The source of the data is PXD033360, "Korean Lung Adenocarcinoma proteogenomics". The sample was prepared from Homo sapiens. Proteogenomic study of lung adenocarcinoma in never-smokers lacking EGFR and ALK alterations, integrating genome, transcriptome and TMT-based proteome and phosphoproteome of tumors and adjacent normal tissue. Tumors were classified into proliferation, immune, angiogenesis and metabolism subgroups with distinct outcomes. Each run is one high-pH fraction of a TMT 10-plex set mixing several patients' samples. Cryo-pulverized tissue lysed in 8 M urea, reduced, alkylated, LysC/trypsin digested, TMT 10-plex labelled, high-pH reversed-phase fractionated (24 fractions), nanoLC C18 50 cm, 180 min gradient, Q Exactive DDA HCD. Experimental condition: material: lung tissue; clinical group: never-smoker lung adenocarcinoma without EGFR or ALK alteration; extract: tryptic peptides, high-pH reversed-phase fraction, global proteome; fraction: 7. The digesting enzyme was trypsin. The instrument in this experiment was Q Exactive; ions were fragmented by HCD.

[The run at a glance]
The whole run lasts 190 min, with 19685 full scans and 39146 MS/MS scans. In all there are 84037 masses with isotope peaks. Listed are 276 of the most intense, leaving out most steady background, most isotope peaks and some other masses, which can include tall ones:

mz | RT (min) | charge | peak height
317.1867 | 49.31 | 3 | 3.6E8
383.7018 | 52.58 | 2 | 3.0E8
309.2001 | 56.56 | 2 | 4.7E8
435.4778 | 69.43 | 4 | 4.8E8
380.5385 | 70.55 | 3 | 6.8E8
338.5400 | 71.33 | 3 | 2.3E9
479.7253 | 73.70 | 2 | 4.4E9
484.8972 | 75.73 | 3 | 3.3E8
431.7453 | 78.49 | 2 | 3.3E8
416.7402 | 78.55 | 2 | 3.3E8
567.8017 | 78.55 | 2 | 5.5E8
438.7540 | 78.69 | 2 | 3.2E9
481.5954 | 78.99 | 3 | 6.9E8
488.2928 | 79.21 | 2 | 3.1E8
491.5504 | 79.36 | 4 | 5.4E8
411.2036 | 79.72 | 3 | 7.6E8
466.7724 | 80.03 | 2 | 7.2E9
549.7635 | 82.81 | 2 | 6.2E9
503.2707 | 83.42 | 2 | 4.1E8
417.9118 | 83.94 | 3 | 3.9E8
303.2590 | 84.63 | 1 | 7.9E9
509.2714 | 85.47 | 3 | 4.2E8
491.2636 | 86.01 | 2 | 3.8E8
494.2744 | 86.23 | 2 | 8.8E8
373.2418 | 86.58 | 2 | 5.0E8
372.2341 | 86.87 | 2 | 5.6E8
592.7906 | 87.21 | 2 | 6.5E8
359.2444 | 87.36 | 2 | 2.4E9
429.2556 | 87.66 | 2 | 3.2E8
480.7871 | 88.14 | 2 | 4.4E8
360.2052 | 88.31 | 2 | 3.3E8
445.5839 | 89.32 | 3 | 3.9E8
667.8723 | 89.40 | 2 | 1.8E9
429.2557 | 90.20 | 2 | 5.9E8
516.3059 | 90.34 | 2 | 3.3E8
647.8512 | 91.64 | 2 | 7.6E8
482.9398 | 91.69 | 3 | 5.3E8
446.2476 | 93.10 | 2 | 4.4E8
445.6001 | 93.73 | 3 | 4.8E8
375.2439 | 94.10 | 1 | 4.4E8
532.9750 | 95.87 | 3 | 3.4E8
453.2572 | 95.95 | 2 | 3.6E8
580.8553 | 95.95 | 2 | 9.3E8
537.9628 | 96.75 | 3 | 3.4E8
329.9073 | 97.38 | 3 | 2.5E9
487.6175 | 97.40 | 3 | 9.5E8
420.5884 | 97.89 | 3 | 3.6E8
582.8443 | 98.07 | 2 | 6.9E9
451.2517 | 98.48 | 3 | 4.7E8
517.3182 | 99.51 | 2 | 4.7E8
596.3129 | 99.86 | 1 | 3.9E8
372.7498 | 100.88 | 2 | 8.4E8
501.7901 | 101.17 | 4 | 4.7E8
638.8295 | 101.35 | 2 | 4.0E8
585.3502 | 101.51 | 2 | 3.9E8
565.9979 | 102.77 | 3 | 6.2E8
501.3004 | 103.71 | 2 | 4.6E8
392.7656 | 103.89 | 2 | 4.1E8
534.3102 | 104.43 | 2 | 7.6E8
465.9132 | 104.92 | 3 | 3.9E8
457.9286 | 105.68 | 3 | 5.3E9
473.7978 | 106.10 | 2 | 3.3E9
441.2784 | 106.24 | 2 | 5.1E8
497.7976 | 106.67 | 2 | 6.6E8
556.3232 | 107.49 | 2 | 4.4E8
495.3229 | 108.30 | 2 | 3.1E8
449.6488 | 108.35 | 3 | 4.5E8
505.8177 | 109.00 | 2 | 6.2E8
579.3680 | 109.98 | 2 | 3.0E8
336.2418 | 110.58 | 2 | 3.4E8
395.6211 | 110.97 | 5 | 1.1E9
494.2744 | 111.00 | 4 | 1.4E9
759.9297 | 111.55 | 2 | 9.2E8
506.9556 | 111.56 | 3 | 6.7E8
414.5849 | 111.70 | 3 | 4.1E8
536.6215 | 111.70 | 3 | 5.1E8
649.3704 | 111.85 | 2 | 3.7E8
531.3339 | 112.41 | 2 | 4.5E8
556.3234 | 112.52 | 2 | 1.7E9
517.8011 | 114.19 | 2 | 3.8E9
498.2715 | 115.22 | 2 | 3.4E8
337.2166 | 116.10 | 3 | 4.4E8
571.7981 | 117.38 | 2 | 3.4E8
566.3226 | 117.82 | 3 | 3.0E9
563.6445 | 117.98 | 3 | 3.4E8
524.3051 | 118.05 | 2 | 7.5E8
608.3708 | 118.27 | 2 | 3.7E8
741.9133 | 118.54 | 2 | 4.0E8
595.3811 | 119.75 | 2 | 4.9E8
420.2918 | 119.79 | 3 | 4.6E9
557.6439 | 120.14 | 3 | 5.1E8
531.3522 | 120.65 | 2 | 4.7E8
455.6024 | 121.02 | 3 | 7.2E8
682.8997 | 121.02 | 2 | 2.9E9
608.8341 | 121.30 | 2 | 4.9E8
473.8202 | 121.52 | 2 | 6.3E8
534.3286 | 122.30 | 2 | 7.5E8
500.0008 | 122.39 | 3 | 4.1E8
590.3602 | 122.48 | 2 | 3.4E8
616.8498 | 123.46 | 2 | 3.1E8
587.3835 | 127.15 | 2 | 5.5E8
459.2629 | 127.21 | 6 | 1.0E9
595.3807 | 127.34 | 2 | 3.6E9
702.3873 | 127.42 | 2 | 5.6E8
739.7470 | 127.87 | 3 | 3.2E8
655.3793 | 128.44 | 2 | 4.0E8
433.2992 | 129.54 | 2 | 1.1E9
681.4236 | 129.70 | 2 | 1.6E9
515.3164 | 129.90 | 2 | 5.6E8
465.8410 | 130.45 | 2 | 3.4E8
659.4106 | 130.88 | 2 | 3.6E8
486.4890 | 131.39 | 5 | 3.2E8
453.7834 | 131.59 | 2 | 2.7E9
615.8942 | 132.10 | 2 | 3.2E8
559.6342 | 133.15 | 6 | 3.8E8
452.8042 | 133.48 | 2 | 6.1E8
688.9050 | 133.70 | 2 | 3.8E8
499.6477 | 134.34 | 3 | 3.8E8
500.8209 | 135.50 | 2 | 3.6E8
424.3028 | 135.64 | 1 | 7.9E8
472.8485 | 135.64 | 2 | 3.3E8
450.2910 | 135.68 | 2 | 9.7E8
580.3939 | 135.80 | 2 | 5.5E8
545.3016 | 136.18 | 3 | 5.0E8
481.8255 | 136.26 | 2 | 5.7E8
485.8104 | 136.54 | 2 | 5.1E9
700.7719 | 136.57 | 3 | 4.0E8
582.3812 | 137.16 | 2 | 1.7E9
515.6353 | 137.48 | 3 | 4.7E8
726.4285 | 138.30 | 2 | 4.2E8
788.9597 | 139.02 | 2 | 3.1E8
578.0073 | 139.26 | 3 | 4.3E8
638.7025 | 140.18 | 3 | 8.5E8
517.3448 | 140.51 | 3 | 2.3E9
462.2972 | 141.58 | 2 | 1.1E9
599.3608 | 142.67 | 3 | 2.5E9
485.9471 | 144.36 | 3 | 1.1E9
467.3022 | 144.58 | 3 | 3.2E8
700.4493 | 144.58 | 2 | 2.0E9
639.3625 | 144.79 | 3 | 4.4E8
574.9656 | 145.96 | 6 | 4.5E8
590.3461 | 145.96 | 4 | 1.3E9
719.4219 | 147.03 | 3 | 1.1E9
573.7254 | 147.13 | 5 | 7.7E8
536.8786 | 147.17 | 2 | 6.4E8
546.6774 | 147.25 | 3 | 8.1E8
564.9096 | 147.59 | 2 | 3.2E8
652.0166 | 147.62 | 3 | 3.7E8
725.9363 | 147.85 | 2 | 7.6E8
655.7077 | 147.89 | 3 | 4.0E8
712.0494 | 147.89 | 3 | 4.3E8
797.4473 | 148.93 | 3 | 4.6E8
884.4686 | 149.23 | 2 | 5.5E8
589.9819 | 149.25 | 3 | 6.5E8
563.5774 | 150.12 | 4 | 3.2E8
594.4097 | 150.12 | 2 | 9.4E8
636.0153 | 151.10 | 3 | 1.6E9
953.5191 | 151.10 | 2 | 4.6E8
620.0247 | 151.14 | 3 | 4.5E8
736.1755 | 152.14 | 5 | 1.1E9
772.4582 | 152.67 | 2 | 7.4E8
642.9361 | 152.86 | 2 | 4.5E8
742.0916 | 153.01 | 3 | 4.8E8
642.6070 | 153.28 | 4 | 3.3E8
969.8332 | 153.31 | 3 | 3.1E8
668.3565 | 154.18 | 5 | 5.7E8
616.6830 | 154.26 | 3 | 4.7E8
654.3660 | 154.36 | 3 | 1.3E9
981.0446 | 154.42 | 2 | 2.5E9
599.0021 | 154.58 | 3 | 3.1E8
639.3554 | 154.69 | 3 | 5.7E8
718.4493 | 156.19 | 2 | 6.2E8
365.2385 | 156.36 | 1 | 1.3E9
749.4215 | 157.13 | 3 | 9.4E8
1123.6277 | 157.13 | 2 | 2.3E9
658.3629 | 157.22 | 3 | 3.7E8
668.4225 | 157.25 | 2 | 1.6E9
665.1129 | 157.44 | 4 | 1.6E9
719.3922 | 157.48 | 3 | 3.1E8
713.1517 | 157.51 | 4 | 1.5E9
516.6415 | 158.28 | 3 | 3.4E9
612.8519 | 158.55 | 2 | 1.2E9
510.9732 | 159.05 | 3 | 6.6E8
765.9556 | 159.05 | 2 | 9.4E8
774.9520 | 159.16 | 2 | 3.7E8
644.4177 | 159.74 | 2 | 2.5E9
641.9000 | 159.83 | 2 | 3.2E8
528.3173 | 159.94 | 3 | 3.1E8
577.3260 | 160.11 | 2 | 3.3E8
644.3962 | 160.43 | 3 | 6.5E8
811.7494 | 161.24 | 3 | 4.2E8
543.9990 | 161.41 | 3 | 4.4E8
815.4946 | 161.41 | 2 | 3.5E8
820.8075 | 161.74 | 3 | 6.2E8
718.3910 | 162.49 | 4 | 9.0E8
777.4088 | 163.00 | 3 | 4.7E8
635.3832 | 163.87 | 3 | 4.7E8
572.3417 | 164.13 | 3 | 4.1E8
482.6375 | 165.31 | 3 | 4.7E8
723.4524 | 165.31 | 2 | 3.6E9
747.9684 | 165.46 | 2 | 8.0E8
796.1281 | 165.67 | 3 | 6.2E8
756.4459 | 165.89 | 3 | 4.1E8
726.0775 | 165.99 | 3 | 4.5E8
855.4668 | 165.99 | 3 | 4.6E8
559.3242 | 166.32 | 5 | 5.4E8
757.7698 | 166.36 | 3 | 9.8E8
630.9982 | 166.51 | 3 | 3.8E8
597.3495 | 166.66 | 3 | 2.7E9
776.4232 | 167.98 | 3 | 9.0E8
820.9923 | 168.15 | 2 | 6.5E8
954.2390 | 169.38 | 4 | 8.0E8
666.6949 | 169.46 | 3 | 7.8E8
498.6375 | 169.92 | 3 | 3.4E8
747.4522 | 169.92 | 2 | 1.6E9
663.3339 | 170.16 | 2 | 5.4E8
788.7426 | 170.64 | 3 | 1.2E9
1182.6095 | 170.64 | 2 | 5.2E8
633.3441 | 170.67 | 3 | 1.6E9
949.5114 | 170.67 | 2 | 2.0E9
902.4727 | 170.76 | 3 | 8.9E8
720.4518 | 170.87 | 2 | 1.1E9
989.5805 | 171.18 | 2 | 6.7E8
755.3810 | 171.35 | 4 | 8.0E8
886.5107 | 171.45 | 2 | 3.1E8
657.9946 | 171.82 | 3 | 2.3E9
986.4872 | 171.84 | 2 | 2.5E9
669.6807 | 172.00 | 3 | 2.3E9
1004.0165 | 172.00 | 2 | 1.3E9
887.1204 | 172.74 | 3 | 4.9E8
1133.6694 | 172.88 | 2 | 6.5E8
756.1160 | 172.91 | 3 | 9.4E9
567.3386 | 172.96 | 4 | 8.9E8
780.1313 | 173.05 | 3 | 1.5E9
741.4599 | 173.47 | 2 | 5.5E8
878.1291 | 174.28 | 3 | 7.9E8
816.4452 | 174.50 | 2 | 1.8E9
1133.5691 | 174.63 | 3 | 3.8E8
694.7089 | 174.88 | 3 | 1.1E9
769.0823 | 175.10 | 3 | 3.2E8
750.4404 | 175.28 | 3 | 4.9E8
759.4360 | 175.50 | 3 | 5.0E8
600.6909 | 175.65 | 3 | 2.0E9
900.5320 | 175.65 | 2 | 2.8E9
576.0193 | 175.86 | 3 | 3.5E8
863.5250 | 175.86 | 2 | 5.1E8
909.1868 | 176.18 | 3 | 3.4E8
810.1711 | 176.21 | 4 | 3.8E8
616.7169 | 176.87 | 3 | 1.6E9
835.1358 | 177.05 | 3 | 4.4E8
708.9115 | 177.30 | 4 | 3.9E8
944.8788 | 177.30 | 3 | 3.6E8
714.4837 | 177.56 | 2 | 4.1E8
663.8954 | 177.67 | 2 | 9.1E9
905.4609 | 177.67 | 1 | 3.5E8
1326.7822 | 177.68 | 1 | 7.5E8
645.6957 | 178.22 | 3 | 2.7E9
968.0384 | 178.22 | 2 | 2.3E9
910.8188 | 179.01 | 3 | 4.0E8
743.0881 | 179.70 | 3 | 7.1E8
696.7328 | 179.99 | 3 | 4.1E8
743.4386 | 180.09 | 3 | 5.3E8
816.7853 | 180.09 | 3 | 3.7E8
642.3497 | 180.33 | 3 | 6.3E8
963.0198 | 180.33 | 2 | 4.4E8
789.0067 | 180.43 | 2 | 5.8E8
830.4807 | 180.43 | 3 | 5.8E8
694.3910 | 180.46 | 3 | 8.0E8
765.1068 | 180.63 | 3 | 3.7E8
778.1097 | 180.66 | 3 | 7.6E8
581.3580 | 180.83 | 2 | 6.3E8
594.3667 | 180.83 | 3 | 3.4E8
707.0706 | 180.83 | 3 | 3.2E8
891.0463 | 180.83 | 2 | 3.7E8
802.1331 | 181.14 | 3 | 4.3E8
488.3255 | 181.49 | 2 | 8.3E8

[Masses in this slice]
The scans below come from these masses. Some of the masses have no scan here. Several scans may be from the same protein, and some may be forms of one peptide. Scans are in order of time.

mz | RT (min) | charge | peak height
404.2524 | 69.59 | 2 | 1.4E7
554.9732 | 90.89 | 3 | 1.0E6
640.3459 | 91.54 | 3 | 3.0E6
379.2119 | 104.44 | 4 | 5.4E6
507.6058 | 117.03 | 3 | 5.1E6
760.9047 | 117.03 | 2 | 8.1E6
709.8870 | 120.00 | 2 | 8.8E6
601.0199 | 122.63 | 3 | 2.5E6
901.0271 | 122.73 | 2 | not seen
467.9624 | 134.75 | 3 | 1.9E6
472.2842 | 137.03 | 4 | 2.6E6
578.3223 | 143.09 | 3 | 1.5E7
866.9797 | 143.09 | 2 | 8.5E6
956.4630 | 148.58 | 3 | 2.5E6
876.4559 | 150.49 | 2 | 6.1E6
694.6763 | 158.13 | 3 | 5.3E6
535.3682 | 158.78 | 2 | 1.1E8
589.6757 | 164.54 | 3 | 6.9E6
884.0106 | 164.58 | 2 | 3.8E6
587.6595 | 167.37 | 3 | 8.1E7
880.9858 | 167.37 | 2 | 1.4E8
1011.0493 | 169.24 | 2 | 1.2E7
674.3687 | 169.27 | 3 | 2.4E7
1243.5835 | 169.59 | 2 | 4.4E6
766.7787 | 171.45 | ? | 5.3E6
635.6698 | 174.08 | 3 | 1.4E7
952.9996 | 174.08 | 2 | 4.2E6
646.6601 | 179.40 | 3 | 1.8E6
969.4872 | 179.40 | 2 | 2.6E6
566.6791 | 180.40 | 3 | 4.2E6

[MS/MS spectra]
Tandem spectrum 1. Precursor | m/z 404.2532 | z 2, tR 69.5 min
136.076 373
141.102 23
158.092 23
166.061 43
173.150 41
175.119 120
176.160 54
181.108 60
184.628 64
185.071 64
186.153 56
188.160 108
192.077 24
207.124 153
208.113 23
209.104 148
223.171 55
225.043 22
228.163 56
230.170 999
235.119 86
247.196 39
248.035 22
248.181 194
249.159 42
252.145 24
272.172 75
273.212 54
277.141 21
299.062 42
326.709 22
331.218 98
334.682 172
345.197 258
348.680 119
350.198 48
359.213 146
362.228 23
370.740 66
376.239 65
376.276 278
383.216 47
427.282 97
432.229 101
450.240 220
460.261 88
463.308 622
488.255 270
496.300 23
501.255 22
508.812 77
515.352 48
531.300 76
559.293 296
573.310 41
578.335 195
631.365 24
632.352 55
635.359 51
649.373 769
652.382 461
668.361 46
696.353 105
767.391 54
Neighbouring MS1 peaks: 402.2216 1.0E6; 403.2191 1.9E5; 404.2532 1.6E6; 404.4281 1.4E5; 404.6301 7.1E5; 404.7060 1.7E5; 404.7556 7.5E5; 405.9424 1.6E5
Candidate: not identified

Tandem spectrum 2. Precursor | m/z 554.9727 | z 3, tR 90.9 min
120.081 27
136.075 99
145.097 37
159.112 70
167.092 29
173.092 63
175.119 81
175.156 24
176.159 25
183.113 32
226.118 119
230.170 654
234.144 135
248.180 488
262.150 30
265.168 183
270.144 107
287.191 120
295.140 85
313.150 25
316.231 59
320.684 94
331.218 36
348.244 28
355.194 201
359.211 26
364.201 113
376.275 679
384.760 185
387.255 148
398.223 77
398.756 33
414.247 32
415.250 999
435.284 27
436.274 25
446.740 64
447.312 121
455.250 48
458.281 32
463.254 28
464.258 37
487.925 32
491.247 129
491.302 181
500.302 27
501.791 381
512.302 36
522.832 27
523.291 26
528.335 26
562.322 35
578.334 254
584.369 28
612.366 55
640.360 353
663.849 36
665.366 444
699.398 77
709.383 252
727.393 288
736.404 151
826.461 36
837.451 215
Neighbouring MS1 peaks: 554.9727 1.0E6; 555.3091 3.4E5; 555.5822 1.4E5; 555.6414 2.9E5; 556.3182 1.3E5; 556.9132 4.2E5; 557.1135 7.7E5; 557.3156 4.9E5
Candidate: (+229.16)-GQPQSVTASSDK(+229.16) - near certain
Protein: ADP-ribosylation factor GTPase-activating protein 1 (ARFGAP1, Q8N6T3)
Peak labels: 145.097 internal TA-CO; 173.092 internal TA; 226.118 internal QP; 230.170 whole tag; 287.191 b1; 295.140 internal PQS-H2O; 313.150 internal PQS; 376.275 y1; 387.255 a2; 398.223 b2-NH3; 415.250 b2; 491.302 y2; 512.302 b3; 578.334 y3; 612.366 a4; 640.360 b4; 665.366 y4; 699.398 a5; 709.383 b5-H2O; 727.393 b5; 736.404 y5; 826.461 b6; 837.451 y6

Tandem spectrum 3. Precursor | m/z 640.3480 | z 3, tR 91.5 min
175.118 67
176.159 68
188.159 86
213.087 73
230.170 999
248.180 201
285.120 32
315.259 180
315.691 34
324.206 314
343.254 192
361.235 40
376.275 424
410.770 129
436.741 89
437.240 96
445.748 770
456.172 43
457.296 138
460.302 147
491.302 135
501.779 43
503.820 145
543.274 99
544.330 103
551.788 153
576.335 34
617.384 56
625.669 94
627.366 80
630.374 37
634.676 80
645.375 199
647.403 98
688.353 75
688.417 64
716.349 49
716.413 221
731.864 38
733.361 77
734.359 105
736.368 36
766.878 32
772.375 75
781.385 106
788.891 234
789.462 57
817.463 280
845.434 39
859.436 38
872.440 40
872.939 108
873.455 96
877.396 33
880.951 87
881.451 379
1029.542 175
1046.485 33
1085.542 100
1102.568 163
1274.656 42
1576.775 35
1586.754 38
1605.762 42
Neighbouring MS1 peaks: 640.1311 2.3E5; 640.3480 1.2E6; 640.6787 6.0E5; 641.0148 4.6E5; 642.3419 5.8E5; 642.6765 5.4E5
Candidate: (+229.16)-INSTATPDQDRDK(+229.16) - near certain
Protein: STE20-like serine/threonine-protein kinase (SLK, Q9H2G2)
Peak labels: 213.087 internal PD; 230.170 whole tag; 315.259 a1; 315.691 y3-NH3 2+; 324.206 y3 2+; 343.254 b1; 376.275 y1; 436.741 y5-H2O 2+; 437.240 y5-H2O 2+ isotope; 445.748 y5 2+; 456.172 internal PDQD; 457.296 b2; 491.302 y2; 543.274 y7-NH3 2+; 544.330 b3; 551.788 y7 2+; 617.384 a4; 627.366 b4-H2O; 630.374 y3-NH3; 634.676 prec-NH3 3+; 645.375 b4; 647.403 y3; 688.353 y10 2+; 688.417 a5; 716.413 b5; 731.864 y11 2+; 772.375 b12 2+; 788.891 y12 2+; 789.462 a6; 817.463 b6; 873.455 y5-NH3; 1029.542 b8; 1085.542 y7-NH3; 1102.568 y7; 1274.656 y9; 1576.775 y12

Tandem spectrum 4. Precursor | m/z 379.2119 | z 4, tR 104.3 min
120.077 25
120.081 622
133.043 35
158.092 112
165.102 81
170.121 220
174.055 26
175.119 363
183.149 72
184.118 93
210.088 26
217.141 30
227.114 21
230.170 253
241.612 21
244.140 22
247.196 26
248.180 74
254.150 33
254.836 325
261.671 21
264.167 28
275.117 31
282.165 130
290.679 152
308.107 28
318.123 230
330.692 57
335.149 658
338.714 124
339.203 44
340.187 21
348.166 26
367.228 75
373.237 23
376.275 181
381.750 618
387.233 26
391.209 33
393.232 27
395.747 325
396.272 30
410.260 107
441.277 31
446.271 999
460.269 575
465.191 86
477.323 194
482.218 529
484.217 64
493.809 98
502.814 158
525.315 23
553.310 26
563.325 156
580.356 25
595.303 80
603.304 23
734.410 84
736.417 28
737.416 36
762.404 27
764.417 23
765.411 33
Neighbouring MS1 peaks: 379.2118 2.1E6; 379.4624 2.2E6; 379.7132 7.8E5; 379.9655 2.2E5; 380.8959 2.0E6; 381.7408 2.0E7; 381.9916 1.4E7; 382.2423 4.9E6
Candidate: (+229.16)-HGRPLELFC(+57.02)R - near certain
Protein: E3 ubiquitin-protein ligase TRIM65 (TRIM65, Q6PJ69)
Peak labels: 120.081 imm. F; 133.043 imm. C(cam); 158.092 y1-NH3; 175.119 y1; 184.118 b1 2+; 230.170 whole tag; 241.612 y3 2+; 264.167 b5 3+; 282.165 b3-NH3 2+; 290.679 b3 2+; 308.107 internal FC(+57.02); 318.123 y2-NH3; 330.692 b4-NH3 2+; 335.149 y2; 339.203 b4 2+; 340.187 internal PLE; 367.228 b1; 387.233 b5-NH3 2+; 395.747 b5 2+; 460.269 b6 2+; 465.191 y3-NH3; 482.218 y3; 563.325 b3-NH3; 580.356 b3; 595.303 y4

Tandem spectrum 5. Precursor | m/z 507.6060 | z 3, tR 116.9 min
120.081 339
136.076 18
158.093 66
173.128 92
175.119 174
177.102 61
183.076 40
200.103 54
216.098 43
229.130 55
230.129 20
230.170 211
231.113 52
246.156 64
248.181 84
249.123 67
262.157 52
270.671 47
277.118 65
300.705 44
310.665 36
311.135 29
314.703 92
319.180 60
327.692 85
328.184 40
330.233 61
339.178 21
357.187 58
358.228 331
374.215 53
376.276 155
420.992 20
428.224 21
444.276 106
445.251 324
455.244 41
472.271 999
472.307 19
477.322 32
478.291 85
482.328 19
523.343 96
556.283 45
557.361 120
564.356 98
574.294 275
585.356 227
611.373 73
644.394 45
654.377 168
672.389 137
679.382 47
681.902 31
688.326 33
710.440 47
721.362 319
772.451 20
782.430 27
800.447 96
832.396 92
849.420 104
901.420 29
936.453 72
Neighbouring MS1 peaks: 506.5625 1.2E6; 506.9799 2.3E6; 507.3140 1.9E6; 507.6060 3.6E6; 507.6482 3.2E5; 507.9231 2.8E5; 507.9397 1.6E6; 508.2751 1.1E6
Candidate: (+229.16)-QNLSQFEAQAR - near certain
Protein: Cleavage and polyadenylation specificity factor subunit 7 (CPSF7, Q8N684)
Peak labels: 120.081 imm. F; 158.093 y1-NH3; 175.119 y1; 200.103 internal AQ; 216.098 internal SQ; 229.130 y2-NH3; 230.170 whole tag; 246.156 y2; 249.123 internal FE-CO; 277.118 internal FE; 330.233 a1; 357.187 y3-NH3; 358.228 b1; 374.215 y3; 428.224 y4-NH3; 444.276 a2; 445.251 y4; 455.244 b2-NH3; 472.271 b2; 556.283 y5-H2O; 557.361 a3; 574.294 y5; 585.356 b3; 644.394 a4; 654.377 b4-H2O; 672.389 b4; 721.362 y6; 772.451 a5; 782.430 b5-H2O; 800.447 b5; 832.396 y7-NH3; 849.420 y7; 936.453 y8

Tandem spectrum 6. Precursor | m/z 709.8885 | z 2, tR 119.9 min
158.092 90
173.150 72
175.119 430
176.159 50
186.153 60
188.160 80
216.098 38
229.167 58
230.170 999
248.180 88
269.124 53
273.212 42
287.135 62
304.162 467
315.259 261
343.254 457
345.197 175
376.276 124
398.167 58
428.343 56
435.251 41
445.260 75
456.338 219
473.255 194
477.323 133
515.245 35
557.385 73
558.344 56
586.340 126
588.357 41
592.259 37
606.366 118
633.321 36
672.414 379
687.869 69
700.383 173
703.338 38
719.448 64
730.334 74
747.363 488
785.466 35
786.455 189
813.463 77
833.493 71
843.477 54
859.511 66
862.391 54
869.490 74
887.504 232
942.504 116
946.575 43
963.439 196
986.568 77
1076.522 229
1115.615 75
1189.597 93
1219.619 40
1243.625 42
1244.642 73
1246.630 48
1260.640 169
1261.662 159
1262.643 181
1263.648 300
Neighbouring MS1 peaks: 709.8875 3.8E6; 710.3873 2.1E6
Candidate: (+229.16)-LITDNTVEER - near certain
Protein: SWI/SNF-related matrix-associated actin-dependent regulator of chromatin subfamily A member 1 (SMARCA1, P28370)
Peak labels: 158.092 y1-NH3; 175.119 y1; 216.098 internal NT; 230.170 whole tag; 287.135 y2-NH3; 304.162 y2; 315.259 a1; 343.254 b1; 428.343 a2; 456.338 b2; 515.245 y4-NH3; 557.385 b3; 633.321 y5; 672.414 b4; 730.334 y6-NH3; 747.363 y6; 786.455 b5; 859.511 a6; 862.391 y7; 869.490 b6-H2O; 887.504 b6; 963.439 y8; 986.568 b7; 1076.522 y9; 1115.615 b8
Probably co-isolated: (+229.16)-DQINIETK(+229.16)/2 at m/z 709.92, with 376.276 y1; 473.255 b2; 477.323 y2; 586.340 b3; 606.366 y3; 700.383 b4; 719.448 y4; 813.463 b5; 833.493 y5; 942.504 b6; 946.575 y6

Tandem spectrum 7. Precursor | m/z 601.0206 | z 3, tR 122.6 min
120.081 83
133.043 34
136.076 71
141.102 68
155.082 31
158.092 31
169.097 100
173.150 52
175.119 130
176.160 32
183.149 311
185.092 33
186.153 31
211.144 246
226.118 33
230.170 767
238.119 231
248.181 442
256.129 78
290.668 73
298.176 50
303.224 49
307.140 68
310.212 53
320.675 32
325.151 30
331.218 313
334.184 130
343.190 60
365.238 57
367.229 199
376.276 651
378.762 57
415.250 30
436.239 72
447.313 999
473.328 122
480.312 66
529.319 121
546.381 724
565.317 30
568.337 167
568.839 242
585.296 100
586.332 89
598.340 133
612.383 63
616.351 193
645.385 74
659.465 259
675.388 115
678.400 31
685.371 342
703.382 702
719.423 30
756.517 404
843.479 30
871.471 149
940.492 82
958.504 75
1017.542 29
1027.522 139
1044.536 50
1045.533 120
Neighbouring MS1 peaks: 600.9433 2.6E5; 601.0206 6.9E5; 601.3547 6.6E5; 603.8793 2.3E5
Candidate: (+229.16)-TPTSSPASSPLVAK(+229.16) - near certain
Protein: Ribosomal RNA processing protein 1 homolog B (RRP1B, Q14684)
Peak labels: 141.102 internal PA-CO; 169.097 internal PA; 183.149 internal PL-CO; 185.092 internal SP; 211.144 internal PL; 230.170 whole tag; 238.119 internal SPA-H2O; 256.129 internal SPA; 298.176 internal SPL; 303.224 a1; 310.212 internal PLV; 331.218 b1; 376.276 y1; 378.762 y5 2+; 447.313 y2; 529.319 b3; 546.381 y3; 598.340 b4-H2O; 616.351 b4; 659.465 y4; 675.388 a5; 685.371 b5-H2O; 703.382 b5; 756.517 y5; 843.479 a7; 871.471 b7; 940.492 b8-H2O; 958.504 b8; 1017.542 a9; 1027.522 b9-H2O; 1045.533 b9

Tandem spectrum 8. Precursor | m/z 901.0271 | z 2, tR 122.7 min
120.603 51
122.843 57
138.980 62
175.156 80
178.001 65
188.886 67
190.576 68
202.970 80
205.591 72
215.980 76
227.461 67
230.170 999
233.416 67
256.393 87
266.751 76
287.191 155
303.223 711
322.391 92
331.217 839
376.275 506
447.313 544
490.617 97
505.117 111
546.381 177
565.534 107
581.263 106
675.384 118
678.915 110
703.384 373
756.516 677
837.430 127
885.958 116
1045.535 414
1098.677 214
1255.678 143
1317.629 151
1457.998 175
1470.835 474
Same neutral mass as scan 7, at another charge and at about the same time. Shared peaks include scan 7's b1, b5, b9, y1, y2, y3 and y5.
Candidate: (+229.16)-TPTSSPASSPLVAK(+229.16) - very likely
Protein: Ribosomal RNA processing protein 1 homolog B (RRP1B, Q14684)
Peak labels: 230.170 whole tag; 303.223 a1; 331.217 b1; 376.275 y1; 447.313 y2; 546.381 y3; 675.384 a5; 703.384 b5; 756.516 y5; 1045.535 b9; 1098.677 y9; 1255.678 b11; 1470.835 y13

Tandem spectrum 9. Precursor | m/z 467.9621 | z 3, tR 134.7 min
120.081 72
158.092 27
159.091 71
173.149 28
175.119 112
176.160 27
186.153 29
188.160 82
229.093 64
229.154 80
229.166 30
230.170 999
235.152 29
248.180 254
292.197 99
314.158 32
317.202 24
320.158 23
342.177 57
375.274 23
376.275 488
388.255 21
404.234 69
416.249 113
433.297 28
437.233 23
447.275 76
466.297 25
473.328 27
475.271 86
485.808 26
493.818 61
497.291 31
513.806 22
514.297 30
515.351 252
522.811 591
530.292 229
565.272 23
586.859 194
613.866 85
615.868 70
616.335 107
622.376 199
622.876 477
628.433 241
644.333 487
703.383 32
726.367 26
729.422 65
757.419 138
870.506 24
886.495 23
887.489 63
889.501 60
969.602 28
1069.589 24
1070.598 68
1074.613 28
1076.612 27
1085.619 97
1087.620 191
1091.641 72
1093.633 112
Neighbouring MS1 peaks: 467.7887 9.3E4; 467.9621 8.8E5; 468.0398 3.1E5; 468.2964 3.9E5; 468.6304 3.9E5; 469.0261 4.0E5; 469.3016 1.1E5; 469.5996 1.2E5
Candidate: (+229.16)-WNNLLRK(+229.16) - very likely
Protein: Kallistatin (SERPINA4, P29622)
Peak labels: 159.091 imm. W; 230.170 whole tag; 342.177 internal NNL; 376.275 y1; 388.255 a1; 416.249 b1; 493.818 y6 2+; 513.806 b6 2+; 515.351 y2-NH3; 530.292 b2; 616.335 a3; 628.433 y3-NH3; 644.333 b3; 729.422 a4; 757.419 b4; 870.506 b5; 969.602 y6-NH3

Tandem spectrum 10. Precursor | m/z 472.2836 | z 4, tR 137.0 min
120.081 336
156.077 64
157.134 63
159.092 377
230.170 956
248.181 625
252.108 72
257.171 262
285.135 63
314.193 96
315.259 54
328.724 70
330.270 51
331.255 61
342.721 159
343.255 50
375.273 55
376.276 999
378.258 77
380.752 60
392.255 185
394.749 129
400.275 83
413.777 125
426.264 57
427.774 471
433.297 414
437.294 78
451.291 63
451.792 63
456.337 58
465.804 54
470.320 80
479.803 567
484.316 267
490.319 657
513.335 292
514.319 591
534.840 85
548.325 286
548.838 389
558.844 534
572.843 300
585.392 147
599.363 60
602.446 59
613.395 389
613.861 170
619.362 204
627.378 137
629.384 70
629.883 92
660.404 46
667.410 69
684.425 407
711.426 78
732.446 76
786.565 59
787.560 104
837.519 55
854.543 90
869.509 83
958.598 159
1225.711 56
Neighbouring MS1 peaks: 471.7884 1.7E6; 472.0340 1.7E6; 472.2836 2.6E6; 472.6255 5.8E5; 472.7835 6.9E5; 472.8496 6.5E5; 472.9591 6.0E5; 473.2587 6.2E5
Candidate: (+229.16)-RGLQVALEEFHK(+229.16) picked at isotope +1 - near certain
Protein: Retinoic acid receptor responder protein 2 (RARRES2, Q99969)
Peak labels: 120.081 imm. F; 230.170 whole tag; 257.171 y2 2+; 342.721 b4 2+; 376.276 y1; 392.255 b5 2+; 426.264 b2-NH3; 427.774 b6 2+; 484.316 b7 2+; 513.335 y2; 548.838 b8 2+; 660.404 y3; 667.410 b4-NH3; 837.519 b6-NH3; 854.543 b6; 1225.711 b9

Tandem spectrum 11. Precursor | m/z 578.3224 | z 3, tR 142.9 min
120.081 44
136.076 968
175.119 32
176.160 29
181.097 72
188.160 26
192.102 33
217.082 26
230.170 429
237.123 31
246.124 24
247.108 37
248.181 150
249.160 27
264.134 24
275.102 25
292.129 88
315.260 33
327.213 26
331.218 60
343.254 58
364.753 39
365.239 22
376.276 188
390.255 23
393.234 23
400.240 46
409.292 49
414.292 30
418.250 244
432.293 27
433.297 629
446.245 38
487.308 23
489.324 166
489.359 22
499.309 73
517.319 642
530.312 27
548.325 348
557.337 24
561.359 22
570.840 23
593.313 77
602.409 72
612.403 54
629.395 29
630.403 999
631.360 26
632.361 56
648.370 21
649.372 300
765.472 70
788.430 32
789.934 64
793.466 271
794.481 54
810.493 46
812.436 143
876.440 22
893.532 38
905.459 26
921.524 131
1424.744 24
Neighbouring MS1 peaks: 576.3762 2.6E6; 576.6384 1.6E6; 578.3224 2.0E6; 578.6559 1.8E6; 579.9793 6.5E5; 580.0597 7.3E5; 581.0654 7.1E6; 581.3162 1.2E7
Candidate: (+229.16)-TSVLYQYTDGK(+229.16) - near certain
Protein: Ras-related protein Rab-27A (RAB27A, P51159)
Peak labels: 136.076 imm. Y; 217.082 internal TD; 230.170 whole tag; 264.134 internal YQ-CO; 292.129 internal YQ; 331.218 b1; 376.276 y1; 390.255 a2; 400.240 b2-H2O; 418.250 b2; 433.297 y2; 489.324 a3; 499.309 b3-H2O; 517.319 b3; 530.312 y3-H2O; 548.325 y3; 602.409 a4; 630.403 b4; 631.360 y4-H2O; 649.372 y4; 765.472 a5; 793.466 b5; 812.436 y5; 893.532 a6; 921.524 b6

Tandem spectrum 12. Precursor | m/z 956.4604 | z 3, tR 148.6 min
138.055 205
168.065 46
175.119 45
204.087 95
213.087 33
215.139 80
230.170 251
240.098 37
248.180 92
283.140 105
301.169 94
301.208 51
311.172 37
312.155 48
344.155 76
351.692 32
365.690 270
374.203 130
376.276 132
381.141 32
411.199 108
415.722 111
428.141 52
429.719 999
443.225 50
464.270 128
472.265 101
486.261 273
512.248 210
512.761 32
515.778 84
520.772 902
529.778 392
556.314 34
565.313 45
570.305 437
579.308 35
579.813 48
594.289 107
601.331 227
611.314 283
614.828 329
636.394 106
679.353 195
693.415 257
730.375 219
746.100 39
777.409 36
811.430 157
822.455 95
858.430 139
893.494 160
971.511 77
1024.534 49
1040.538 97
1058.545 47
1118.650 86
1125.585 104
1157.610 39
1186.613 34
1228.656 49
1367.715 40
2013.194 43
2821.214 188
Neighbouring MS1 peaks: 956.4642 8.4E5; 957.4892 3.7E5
Candidate: (+229.16)-AYHEQLSVAEITNAC(+57.02)FEPANQM(+15.99)V - likely; alternatively (+229.16)-AYHEQLSVAEITNAC(+57.02)FEP(+15.99)ANQMV - long shot
Same sequence; the site is what is uncertain.
Protein: Tubulin alpha-1B chain (TUBA1B, P68363) (or a close relative)
Peak labels for the first candidate: 215.139 internal IT; 230.170 whole tag; 283.140 internal PAN; 301.169 b3 2+; 301.208 b1; 365.690 b4 2+; 411.199 internal PANQ; 429.719 b5 2+; 443.225 y4-CH4SO; 464.270 b2; 486.261 b6 2+; 520.772 b7-H2O 2+; 529.778 b7 2+; 570.305 b8-H2O 2+; 579.308 b8 2+; 579.813 b8 2+ isotope; 601.331 b3; 611.314 y6-CH4SO; 614.828 b9 2+; 679.353 b10 2+; 730.375 b4; 777.409 b12-H2O 2+; 858.430 b5; 971.511 b6; 1040.538 b7-H2O; 1058.545 b7; 1157.610 b8; 1228.656 b9

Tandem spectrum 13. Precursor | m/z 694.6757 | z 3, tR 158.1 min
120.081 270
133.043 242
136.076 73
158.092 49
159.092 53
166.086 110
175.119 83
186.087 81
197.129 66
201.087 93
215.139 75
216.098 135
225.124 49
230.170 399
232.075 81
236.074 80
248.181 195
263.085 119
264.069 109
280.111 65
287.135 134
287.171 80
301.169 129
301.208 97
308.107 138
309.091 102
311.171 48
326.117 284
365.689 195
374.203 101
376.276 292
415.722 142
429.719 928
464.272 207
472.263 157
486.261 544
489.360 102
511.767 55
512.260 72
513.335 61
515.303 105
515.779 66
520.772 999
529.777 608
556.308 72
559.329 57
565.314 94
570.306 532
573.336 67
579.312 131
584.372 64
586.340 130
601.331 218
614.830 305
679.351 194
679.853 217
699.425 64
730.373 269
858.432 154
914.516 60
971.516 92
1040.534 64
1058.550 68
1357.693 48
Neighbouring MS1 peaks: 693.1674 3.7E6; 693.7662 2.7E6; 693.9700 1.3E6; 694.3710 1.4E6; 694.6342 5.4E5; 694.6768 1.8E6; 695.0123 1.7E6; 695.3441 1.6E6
Candidate: (+229.16)-AYHEQLSVAEITNAC(+57.02)F - near certain
Protein: Tubulin alpha-1B chain (TUBA1B, P68363) (or a close relative)
Peak labels: 120.081 imm. F; 133.043 imm. C(cam); 136.076 imm. Y; 158.092 internal NA-CO; 166.086 y1; 186.087 internal NA; 197.129 internal IT-H2O; 201.087 internal AE; 215.139 internal IT; 216.098 internal TN; 230.170 whole tag; 232.075 internal AC(+57.02); 287.135 internal TNA; 301.169 b3 2+; 301.208 b1; 308.107 y2-H2O; 326.117 y2; 365.689 b4 2+; 429.719 b5 2+; 464.272 b2; 486.261 b6 2+; 520.772 b7-H2O 2+; 529.777 b7 2+; 570.306 b8-H2O 2+; 573.336 a3; 579.312 b8 2+; 601.331 b3; 614.830 b9 2+; 679.351 b10 2+; 679.853 b10 2+ isotope; 730.373 b4; 858.432 b5; 971.516 b6; 1040.534 b7-H2O; 1058.550 b7; 1357.693 b10

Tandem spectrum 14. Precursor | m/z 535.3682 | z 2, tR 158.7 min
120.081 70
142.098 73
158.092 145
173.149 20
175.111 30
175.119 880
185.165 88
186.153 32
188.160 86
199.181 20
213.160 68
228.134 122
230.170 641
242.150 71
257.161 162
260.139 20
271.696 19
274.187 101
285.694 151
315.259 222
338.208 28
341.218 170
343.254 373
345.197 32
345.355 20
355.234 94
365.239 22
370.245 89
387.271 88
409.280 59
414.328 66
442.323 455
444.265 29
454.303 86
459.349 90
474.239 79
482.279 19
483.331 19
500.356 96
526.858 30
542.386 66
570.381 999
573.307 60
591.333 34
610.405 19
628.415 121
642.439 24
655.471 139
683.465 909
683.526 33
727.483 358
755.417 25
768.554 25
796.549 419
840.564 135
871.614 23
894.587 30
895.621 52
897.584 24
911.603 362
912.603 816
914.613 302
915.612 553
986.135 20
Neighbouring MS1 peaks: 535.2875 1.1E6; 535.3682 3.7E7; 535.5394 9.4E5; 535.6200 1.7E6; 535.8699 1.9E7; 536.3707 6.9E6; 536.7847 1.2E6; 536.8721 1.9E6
Candidate: (+229.16)-LVQLLVR - near certain
Protein: Catenin beta-1 (CTNNB1, P35222) (or a close relative)
Peak labels: 158.092 y1-NH3; 175.119 y1; 185.165 internal LV-CO; 213.160 internal LV; 228.134 internal VQ; 230.170 whole tag; 242.150 internal QL; 257.161 y2-NH3; 274.187 y2; 315.259 a1; 341.218 internal VQL; 343.254 b1; 355.234 internal QLL; 370.245 y3-NH3; 387.271 y3; 414.328 a2; 442.323 b2; 454.303 internal VQLL; 483.331 y4-NH3; 500.356 y4; 526.858 prec-NH3 2+; 542.386 a3; 570.381 b3; 628.415 y5; 655.471 a4; 683.465 b4; 727.483 y6; 768.554 a5; 796.549 b5; 895.621 b6

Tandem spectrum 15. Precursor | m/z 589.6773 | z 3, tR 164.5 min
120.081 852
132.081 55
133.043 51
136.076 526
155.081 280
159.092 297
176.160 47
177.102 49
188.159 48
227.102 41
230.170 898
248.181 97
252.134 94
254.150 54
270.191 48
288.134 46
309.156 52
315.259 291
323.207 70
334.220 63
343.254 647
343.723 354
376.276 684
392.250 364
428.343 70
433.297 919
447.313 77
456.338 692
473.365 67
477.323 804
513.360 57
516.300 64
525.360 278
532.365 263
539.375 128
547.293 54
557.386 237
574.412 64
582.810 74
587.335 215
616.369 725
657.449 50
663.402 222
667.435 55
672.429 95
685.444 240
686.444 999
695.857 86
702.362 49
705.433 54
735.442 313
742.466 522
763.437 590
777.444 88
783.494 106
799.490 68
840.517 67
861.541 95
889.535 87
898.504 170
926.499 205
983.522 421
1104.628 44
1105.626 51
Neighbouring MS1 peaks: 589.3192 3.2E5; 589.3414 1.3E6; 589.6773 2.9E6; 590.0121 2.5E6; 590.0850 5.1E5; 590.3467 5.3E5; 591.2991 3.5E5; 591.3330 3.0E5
Candidate: (+229.16)-LLTQGFTNWTK(+229.16) - near certain
Protein: SWI/SNF-related matrix-associated actin-dependent regulator of chromatin subfamily A member 1 (SMARCA1, P28370)
Peak labels: 120.081 imm. F; 159.092 imm. W; 230.170 whole tag; 315.259 a1; 343.254 b1; 376.276 y1; 428.343 a2; 456.338 b2; 477.323 y2; 539.375 b3-H2O; 557.386 b3; 657.449 a4; 663.402 y3; 667.435 b4-H2O; 685.444 b4; 742.466 b5; 777.444 y4; 861.541 a6; 889.535 b6; 1104.628 b8; 1105.626 b8 isotope

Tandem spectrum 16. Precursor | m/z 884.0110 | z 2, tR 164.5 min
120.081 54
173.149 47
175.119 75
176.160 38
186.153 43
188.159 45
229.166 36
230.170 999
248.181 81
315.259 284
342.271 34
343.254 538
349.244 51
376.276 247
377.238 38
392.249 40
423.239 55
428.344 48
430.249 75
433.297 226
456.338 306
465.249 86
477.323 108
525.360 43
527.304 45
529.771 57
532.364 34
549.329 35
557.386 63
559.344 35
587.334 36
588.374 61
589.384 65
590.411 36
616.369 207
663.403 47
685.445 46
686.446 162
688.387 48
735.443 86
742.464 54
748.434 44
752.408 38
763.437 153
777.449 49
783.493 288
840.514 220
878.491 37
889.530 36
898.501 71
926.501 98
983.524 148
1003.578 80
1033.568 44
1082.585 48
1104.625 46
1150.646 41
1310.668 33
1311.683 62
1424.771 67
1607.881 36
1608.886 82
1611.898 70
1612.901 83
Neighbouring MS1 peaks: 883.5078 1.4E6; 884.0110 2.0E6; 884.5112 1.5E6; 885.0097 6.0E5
Same neutral mass as scan 15, at another charge and at about the same time. Recurring here: scan 15's b4, b5, b6, b8, y1, y2, y3 and y4.
Candidate: (+229.16)-LLTQGFTNWTK(+229.16) - near certain
Protein: SWI/SNF-related matrix-associated actin-dependent regulator of chromatin subfamily A member 1 (SMARCA1, P28370)
Peak labels: 120.081 imm. F; 230.170 whole tag; 315.259 a1; 343.254 b1; 376.276 y1; 428.344 a2; 456.338 b2; 477.323 y2; 557.386 b3; 663.403 y3; 685.445 b4; 742.464 b5; 777.449 y4; 878.491 y5; 889.530 b6; 1082.585 y7; 1104.625 b8; 1311.683 y9; 1424.771 y10
Probably co-isolated: (+229.16)-ILC(+57.02)FYGPPGVGK(+229.16)/2 at m/z 883.51, with 433.297 y2; 532.364 y3; 589.384 y4; 616.369 b3; 763.437 b4; 783.493 y6; 840.514 y7; 926.501 b5; 983.524 b6; 1003.578 y8; 1150.646 y9; 1310.668 y10

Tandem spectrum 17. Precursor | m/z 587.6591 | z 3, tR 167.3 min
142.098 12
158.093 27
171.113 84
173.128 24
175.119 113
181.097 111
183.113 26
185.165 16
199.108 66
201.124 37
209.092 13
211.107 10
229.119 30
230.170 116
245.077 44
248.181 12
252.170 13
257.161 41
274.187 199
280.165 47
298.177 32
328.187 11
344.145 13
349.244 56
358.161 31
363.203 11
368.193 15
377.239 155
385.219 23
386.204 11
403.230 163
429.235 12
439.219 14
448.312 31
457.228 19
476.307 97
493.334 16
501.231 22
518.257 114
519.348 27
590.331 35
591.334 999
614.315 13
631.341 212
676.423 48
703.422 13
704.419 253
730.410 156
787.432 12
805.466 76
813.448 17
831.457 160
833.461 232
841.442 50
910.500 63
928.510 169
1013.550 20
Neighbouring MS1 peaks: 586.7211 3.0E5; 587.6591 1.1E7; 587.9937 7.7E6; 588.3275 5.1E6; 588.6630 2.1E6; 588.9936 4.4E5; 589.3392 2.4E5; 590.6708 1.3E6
Candidate: (+229.16)-FVDLEPTVIDEVR - near certain
Protein: Tubulin alpha-1B chain (TUBA1B, P68363) (or a close relative)
Peak labels: 158.093 y1-NH3; 171.113 internal PT-CO; 173.128 internal TV-CO; 175.119 y1; 181.097 internal PT-H2O; 183.113 internal TV-H2O; 199.108 internal PT; 201.124 internal TV; 229.119 internal DL; 230.170 whole tag; 245.077 internal DE; 257.161 y2-NH3; 274.187 y2; 280.165 internal PTV-H2O; 298.177 internal PTV; 328.187 internal VDL; 344.145 internal DEV; 349.244 a1; 358.161 internal DLE; 377.239 b1; 385.219 y3-H2O; 386.204 y3-NH3; 403.230 y3; 429.235 internal TVID; 448.312 a2; 457.228 internal VDLE; 476.307 b2; 501.231 y4-NH3; 518.257 y4; 591.334 b3; 614.315 y5-NH3; 631.341 y5; 676.423 a4; 704.419 b4; 730.410 y6; 805.466 a5; 813.448 y7-H2O; 831.457 y7; 833.461 b5; 910.500 y8-H2O; 928.510 y8; 1013.550 b7-H2O

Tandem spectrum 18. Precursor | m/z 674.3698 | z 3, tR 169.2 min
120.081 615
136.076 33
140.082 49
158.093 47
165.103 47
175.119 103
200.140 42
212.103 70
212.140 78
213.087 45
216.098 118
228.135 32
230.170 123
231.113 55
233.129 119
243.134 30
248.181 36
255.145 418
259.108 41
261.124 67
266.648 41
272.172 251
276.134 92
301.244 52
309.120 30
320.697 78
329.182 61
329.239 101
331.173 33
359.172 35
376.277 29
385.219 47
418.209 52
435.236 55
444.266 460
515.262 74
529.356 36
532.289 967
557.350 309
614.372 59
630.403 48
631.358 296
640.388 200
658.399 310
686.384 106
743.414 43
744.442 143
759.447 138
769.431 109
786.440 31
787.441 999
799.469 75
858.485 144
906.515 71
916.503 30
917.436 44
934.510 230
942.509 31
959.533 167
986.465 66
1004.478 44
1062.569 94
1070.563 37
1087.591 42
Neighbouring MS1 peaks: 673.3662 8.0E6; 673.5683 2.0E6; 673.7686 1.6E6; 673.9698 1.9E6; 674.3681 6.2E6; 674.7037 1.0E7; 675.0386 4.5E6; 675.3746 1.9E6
Candidate: (+229.16)-VDLTEFQTNLVPYPR - near certain
Protein: Tubulin alpha-1B chain (TUBA1B, P68363) (or a close relative)
Peak labels: 120.081 imm. F; 136.076 imm. Y; 158.093 y1-NH3; 175.119 y1; 200.140 internal NL-CO; 216.098 internal TN; 228.135 internal NL; 230.170 whole tag; 233.129 internal PY-CO; 255.145 y2-NH3; 261.124 internal PY; 266.648 y4 2+; 272.172 y2; 276.134 internal FQ; 301.244 a1; 329.182 internal TNL; 329.239 b1; 418.209 y3-NH3; 435.236 y3; 444.266 b2; 515.262 y4-NH3; 529.356 a3; 532.289 y4; 557.350 b3; 630.403 a4; 631.358 y5; 640.388 b4-H2O; 658.399 b4; 744.442 y6; 759.447 a5; 769.431 b5-H2O; 787.441 b5; 858.485 y7; 906.515 a6; 916.503 b6-H2O; 934.510 b6; 942.509 y8-NH3; 959.533 y8; 1062.569 b7; 1070.563 y9-NH3; 1087.591 y9

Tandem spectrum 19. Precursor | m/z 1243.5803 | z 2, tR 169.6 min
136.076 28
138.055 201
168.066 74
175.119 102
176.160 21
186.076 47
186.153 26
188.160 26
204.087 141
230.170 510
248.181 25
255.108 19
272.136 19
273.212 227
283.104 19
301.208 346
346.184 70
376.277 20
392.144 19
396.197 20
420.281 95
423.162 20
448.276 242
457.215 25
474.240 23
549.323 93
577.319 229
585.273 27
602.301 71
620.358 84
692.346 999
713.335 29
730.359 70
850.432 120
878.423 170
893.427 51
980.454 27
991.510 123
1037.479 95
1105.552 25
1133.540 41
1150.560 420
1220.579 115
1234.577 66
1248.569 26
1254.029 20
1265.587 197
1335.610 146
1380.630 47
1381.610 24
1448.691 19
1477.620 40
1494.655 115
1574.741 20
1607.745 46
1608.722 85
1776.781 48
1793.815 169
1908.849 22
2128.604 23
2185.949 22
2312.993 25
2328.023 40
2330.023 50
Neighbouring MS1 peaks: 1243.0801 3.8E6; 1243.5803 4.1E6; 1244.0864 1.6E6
Candidate: (+229.16)-AFEDWLNDDLGSYQGAQGNR picked at isotope +1 - near certain
Protein: ADP-ribosylation factor GTPase-activating protein 1 (ARFGAP1, Q8N6T3)
Peak labels: 136.076 imm. Y; 175.119 y1; 230.170 whole tag; 272.136 y2-NH3; 273.212 a1; 301.208 b1; 346.184 y3; 392.144 internal FED; 420.281 a2; 448.276 b2; 457.215 y4-NH3; 474.240 y4; 549.323 a3; 577.319 b3; 585.273 y6-NH3; 602.301 y6; 692.346 b4; 713.335 y7-NH3; 730.359 y7; 850.432 a5; 878.423 b5; 893.427 y8; 980.454 y9; 991.510 b6; 1037.479 y10; 1105.552 b7; 1133.540 y11-NH3; 1150.560 y11; 1220.579 b8; 1234.577 prec-NH3 2+; 1248.569 y12-NH3; 1265.587 y12; 1335.610 b9; 1448.691 b10; 1477.620 y14-NH3; 1494.655 y14; 1574.741 b12-H2O; 1607.745 y15; 1776.781 y16-NH3; 1793.815 y16; 1908.849 y17

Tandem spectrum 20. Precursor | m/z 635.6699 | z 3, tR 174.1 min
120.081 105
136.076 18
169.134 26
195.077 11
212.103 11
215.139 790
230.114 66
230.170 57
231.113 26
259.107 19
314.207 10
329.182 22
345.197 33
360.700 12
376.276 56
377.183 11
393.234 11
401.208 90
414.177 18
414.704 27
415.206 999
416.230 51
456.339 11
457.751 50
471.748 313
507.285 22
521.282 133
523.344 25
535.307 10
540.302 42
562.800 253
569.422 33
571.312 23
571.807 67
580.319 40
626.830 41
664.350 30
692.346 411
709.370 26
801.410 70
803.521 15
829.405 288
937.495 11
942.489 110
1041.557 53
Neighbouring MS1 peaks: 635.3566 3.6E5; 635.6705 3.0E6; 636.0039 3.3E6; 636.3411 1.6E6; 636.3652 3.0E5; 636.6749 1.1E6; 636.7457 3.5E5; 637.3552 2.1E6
Candidate: (+229.16)-DAFEHIVTQFSSVPV - near certain
Protein: Nicotinamide phosphoribosyltransferase (NAMPT, P43490)
Peak labels: 120.081 imm. F; 212.103 internal TQ-H2O; 215.139 y2; 230.114 internal TQ; 230.170 whole tag; 314.207 y3; 329.182 internal VTQ; 345.197 b1; 377.183 internal TQF; 414.177 internal FEH; 415.206 b5 2+; 416.230 b2; 471.748 b6 2+; 521.282 b7 2+; 535.307 a3; 562.800 b8-H2O 2+; 571.807 b8 2+; 626.830 b9-H2O 2+; 664.350 a4; 692.346 b4; 709.370 b10 2+; 801.410 a5; 829.405 b5; 942.489 b6; 1041.557 b7

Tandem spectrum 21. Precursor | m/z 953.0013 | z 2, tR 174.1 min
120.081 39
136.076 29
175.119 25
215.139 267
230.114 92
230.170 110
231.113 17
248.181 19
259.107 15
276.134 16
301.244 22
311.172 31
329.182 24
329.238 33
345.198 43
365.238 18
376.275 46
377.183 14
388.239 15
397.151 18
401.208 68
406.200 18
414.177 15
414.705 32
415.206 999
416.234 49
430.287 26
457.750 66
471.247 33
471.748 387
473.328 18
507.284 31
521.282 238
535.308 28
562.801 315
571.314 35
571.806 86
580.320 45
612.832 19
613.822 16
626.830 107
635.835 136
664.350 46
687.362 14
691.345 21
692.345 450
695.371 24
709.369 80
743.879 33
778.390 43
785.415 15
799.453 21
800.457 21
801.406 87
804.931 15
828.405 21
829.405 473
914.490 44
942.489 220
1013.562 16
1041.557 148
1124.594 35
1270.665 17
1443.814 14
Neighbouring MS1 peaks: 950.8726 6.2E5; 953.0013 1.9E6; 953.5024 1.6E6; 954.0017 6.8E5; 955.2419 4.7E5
The same neutral mass as scan 20, in a different charge state and at about the same time. The peaks in common include that scan's b4, b5, b6, b7, b7 2+, b8 2+, b10 2+ and y2.
Candidate: (+229.16)-DAFEHIVTQFSSVPV - near certain
Protein: Nicotinamide phosphoribosyltransferase (NAMPT, P43490)
Peak labels: 120.081 imm. F; 215.139 y2; 230.114 internal TQ; 230.170 whole tag; 276.134 internal QF; 311.172 internal VTQ-H2O; 329.182 internal VTQ; 345.198 b1; 377.183 internal TQF; 388.239 a2; 414.177 internal FEH; 416.234 b2; 521.282 b7 2+; 535.308 a3; 562.801 b8-H2O 2+; 571.806 b8 2+; 626.830 b9-H2O 2+; 635.835 b9 2+; 664.350 a4; 692.345 b4; 709.369 b10 2+; 743.879 b11-H2O 2+; 801.406 a5; 829.405 b5; 914.490 a6; 942.489 b6; 1013.562 a7; 1041.557 b7; 1124.594 b8-H2O; 1270.665 b9

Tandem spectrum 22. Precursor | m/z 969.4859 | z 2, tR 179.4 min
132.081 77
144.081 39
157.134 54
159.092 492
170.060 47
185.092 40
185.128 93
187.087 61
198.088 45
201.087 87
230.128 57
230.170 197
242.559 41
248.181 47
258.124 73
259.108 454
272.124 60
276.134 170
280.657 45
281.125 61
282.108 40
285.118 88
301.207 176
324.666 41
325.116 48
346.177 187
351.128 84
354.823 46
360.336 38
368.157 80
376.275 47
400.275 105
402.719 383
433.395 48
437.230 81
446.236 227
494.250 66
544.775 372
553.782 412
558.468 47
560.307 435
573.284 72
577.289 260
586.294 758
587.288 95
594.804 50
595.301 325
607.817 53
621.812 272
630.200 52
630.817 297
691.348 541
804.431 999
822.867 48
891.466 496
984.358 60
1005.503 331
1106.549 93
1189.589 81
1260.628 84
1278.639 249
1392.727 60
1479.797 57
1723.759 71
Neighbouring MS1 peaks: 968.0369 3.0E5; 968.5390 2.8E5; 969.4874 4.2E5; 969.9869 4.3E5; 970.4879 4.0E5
Candidate: (+229.16)-AVC(+57.02)MLSNTTAIAEAWA - near certain
Protein: Tubulin alpha-1B chain (TUBA1B, P68363) (or a close relative)
Peak labels: 159.092 imm. W; 230.170 whole tag; 258.124 y2-H2O; 272.124 internal AEA; 276.134 y2; 301.207 b1; 400.275 b2; 560.307 b3; 691.348 b4; 804.431 b5; 891.466 b6; 1005.503 b7; 1106.549 b8; 1189.589 b9-H2O; 1260.628 b10-H2O; 1278.639 b10

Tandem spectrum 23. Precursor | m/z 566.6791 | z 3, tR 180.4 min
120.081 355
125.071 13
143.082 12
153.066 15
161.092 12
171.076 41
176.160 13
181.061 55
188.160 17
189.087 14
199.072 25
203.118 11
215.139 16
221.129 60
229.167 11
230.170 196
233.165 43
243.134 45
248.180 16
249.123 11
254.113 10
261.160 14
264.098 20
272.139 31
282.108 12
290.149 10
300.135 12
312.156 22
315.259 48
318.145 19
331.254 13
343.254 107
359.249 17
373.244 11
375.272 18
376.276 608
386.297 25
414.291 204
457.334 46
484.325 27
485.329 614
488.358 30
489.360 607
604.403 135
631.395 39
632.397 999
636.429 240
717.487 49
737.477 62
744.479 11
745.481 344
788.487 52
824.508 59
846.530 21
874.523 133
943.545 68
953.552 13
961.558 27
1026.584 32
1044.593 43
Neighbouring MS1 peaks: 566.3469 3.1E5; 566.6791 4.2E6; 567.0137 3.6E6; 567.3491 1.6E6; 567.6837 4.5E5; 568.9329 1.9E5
Candidate: (+229.16)-LAAFLESTFLK(+229.16) - near certain
Protein: Nuclear receptor-binding protein 2 (NRBP2, Q9NSY0)
Peak labels: 120.081 imm. F; 143.082 internal AA; 161.092 internal ST-CO; 171.076 internal ST-H2O; 189.087 internal ST; 215.139 internal LE-CO; 221.129 internal TF-CO; 230.170 whole tag; 233.165 internal FL-CO; 243.134 internal LE; 249.123 internal TF; 261.160 internal FL; 290.149 internal AAF; 315.259 a1; 343.254 b1; 359.249 y1-NH3; 376.276 y1; 386.297 a2; 414.291 b2; 457.334 a3; 485.329 b3; 489.360 y2; 604.403 a4; 632.397 b4; 636.429 y3; 717.487 a5; 737.477 y4; 745.481 b5; 824.508 y5; 846.530 a6; 874.523 b6; 943.545 b7-H2O; 953.552 y6; 961.558 b7; 1044.593 b8-H2O

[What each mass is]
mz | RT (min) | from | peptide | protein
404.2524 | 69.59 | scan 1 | unlabelled | -
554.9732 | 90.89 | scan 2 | (+229.16)-GQPQSVTASSDK(+229.16) | ARFGAP1
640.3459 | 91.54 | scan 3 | (+229.16)-INSTATPDQDRDK(+229.16) | SLK
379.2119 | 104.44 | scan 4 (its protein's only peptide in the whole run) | (+229.16)-HGRPLELFC(+57.02)R | TRIM65 (rests on one peptide)
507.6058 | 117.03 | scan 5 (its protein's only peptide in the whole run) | (+229.16)-QNLSQFEAQAR | CPSF7 (rests on one peptide)
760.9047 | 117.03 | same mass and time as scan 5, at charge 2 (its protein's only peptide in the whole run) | (+229.16)-QNLSQFEAQAR | CPSF7 (rests on one peptide)
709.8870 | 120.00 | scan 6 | (+229.16)-LITDNTVEER | SMARCA1
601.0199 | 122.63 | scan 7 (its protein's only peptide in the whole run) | (+229.16)-TPTSSPASSPLVAK(+229.16) | RRP1B (rests on one peptide)
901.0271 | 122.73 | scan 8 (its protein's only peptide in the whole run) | (+229.16)-TPTSSPASSPLVAK(+229.16) | RRP1B (rests on one peptide)
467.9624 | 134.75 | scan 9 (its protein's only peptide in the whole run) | (+229.16)-WNNLLRK(+229.16) | SERPINA4 (rests on one peptide)
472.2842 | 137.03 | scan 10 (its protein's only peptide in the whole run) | (+229.16)-RGLQVALEEFHK(+229.16) picked at isotope +1 | RARRES2 (rests on one peptide)
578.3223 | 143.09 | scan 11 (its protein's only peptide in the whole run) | (+229.16)-TSVLYQYTDGK(+229.16) | RAB27A (rests on one peptide)
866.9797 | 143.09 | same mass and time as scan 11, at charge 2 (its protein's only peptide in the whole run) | (+229.16)-TSVLYQYTDGK(+229.16) | RAB27A (rests on one peptide)
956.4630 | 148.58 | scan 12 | (+229.16)-AYHEQLSVAEITNAC(+57.02)FEPANQM(+15.99)V (site uncertain) | TUBA1B (or a close relative)
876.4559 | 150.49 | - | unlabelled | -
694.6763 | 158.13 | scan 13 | (+229.16)-AYHEQLSVAEITNAC(+57.02)F | TUBA1B (or a close relative)
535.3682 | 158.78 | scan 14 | (+229.16)-LVQLLVR | CTNNB1 (or a close relative)
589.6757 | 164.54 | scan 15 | (+229.16)-LLTQGFTNWTK(+229.16) | SMARCA1
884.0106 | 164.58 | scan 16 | (+229.16)-LLTQGFTNWTK(+229.16) | SMARCA1
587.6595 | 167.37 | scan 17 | (+229.16)-FVDLEPTVIDEVR | TUBA1B (or a close relative)
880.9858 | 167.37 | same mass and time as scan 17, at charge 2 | (+229.16)-FVDLEPTVIDEVR | TUBA1B (or a close relative)
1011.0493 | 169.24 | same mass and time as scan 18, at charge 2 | (+229.16)-VDLTEFQTNLVPYPR | TUBA1B (or a close relative)
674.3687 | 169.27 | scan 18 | (+229.16)-VDLTEFQTNLVPYPR | TUBA1B (or a close relative)
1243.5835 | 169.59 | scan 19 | (+229.16)-AFEDWLNDDLGSYQGAQGNR picked at isotope +1 | ARFGAP1
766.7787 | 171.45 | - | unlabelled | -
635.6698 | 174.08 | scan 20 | (+229.16)-DAFEHIVTQFSSVPV | NAMPT
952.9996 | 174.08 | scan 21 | (+229.16)-DAFEHIVTQFSSVPV | NAMPT
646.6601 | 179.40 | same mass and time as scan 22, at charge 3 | (+229.16)-AVC(+57.02)MLSNTTAIAEAWA | TUBA1B (or a close relative)
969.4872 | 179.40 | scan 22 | (+229.16)-AVC(+57.02)MLSNTTAIAEAWA | TUBA1B (or a close relative)
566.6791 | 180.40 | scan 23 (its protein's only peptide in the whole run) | (+229.16)-LAAFLESTFLK(+229.16) | NRBP2 (rests on one peptide)

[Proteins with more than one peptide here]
- Scans 2 and 19: 2 peptides of ADP-ribosylation factor GTPase-activating protein 1 (ARFGAP1, Q8N6T3). These scans cover residues 151-182 of its 406 residues.
- Scans 6, 15 and 16: 2 peptides of SWI/SNF-related matrix-associated actin-dependent regulator of chromatin subfamily A member 1 (SMARCA1, P28370). These scans cover residues 610-619 and 840-850 of its 1042 residues.
- Scans 12, 13, 17, 18 and 22: 5 peptides of Tubulin alpha-1B chain (TUBA1B, P68363). These scans cover residues 67-79, 250-264, 281-303 and 374-389 of its 451 residues. Each could also come from a close relative.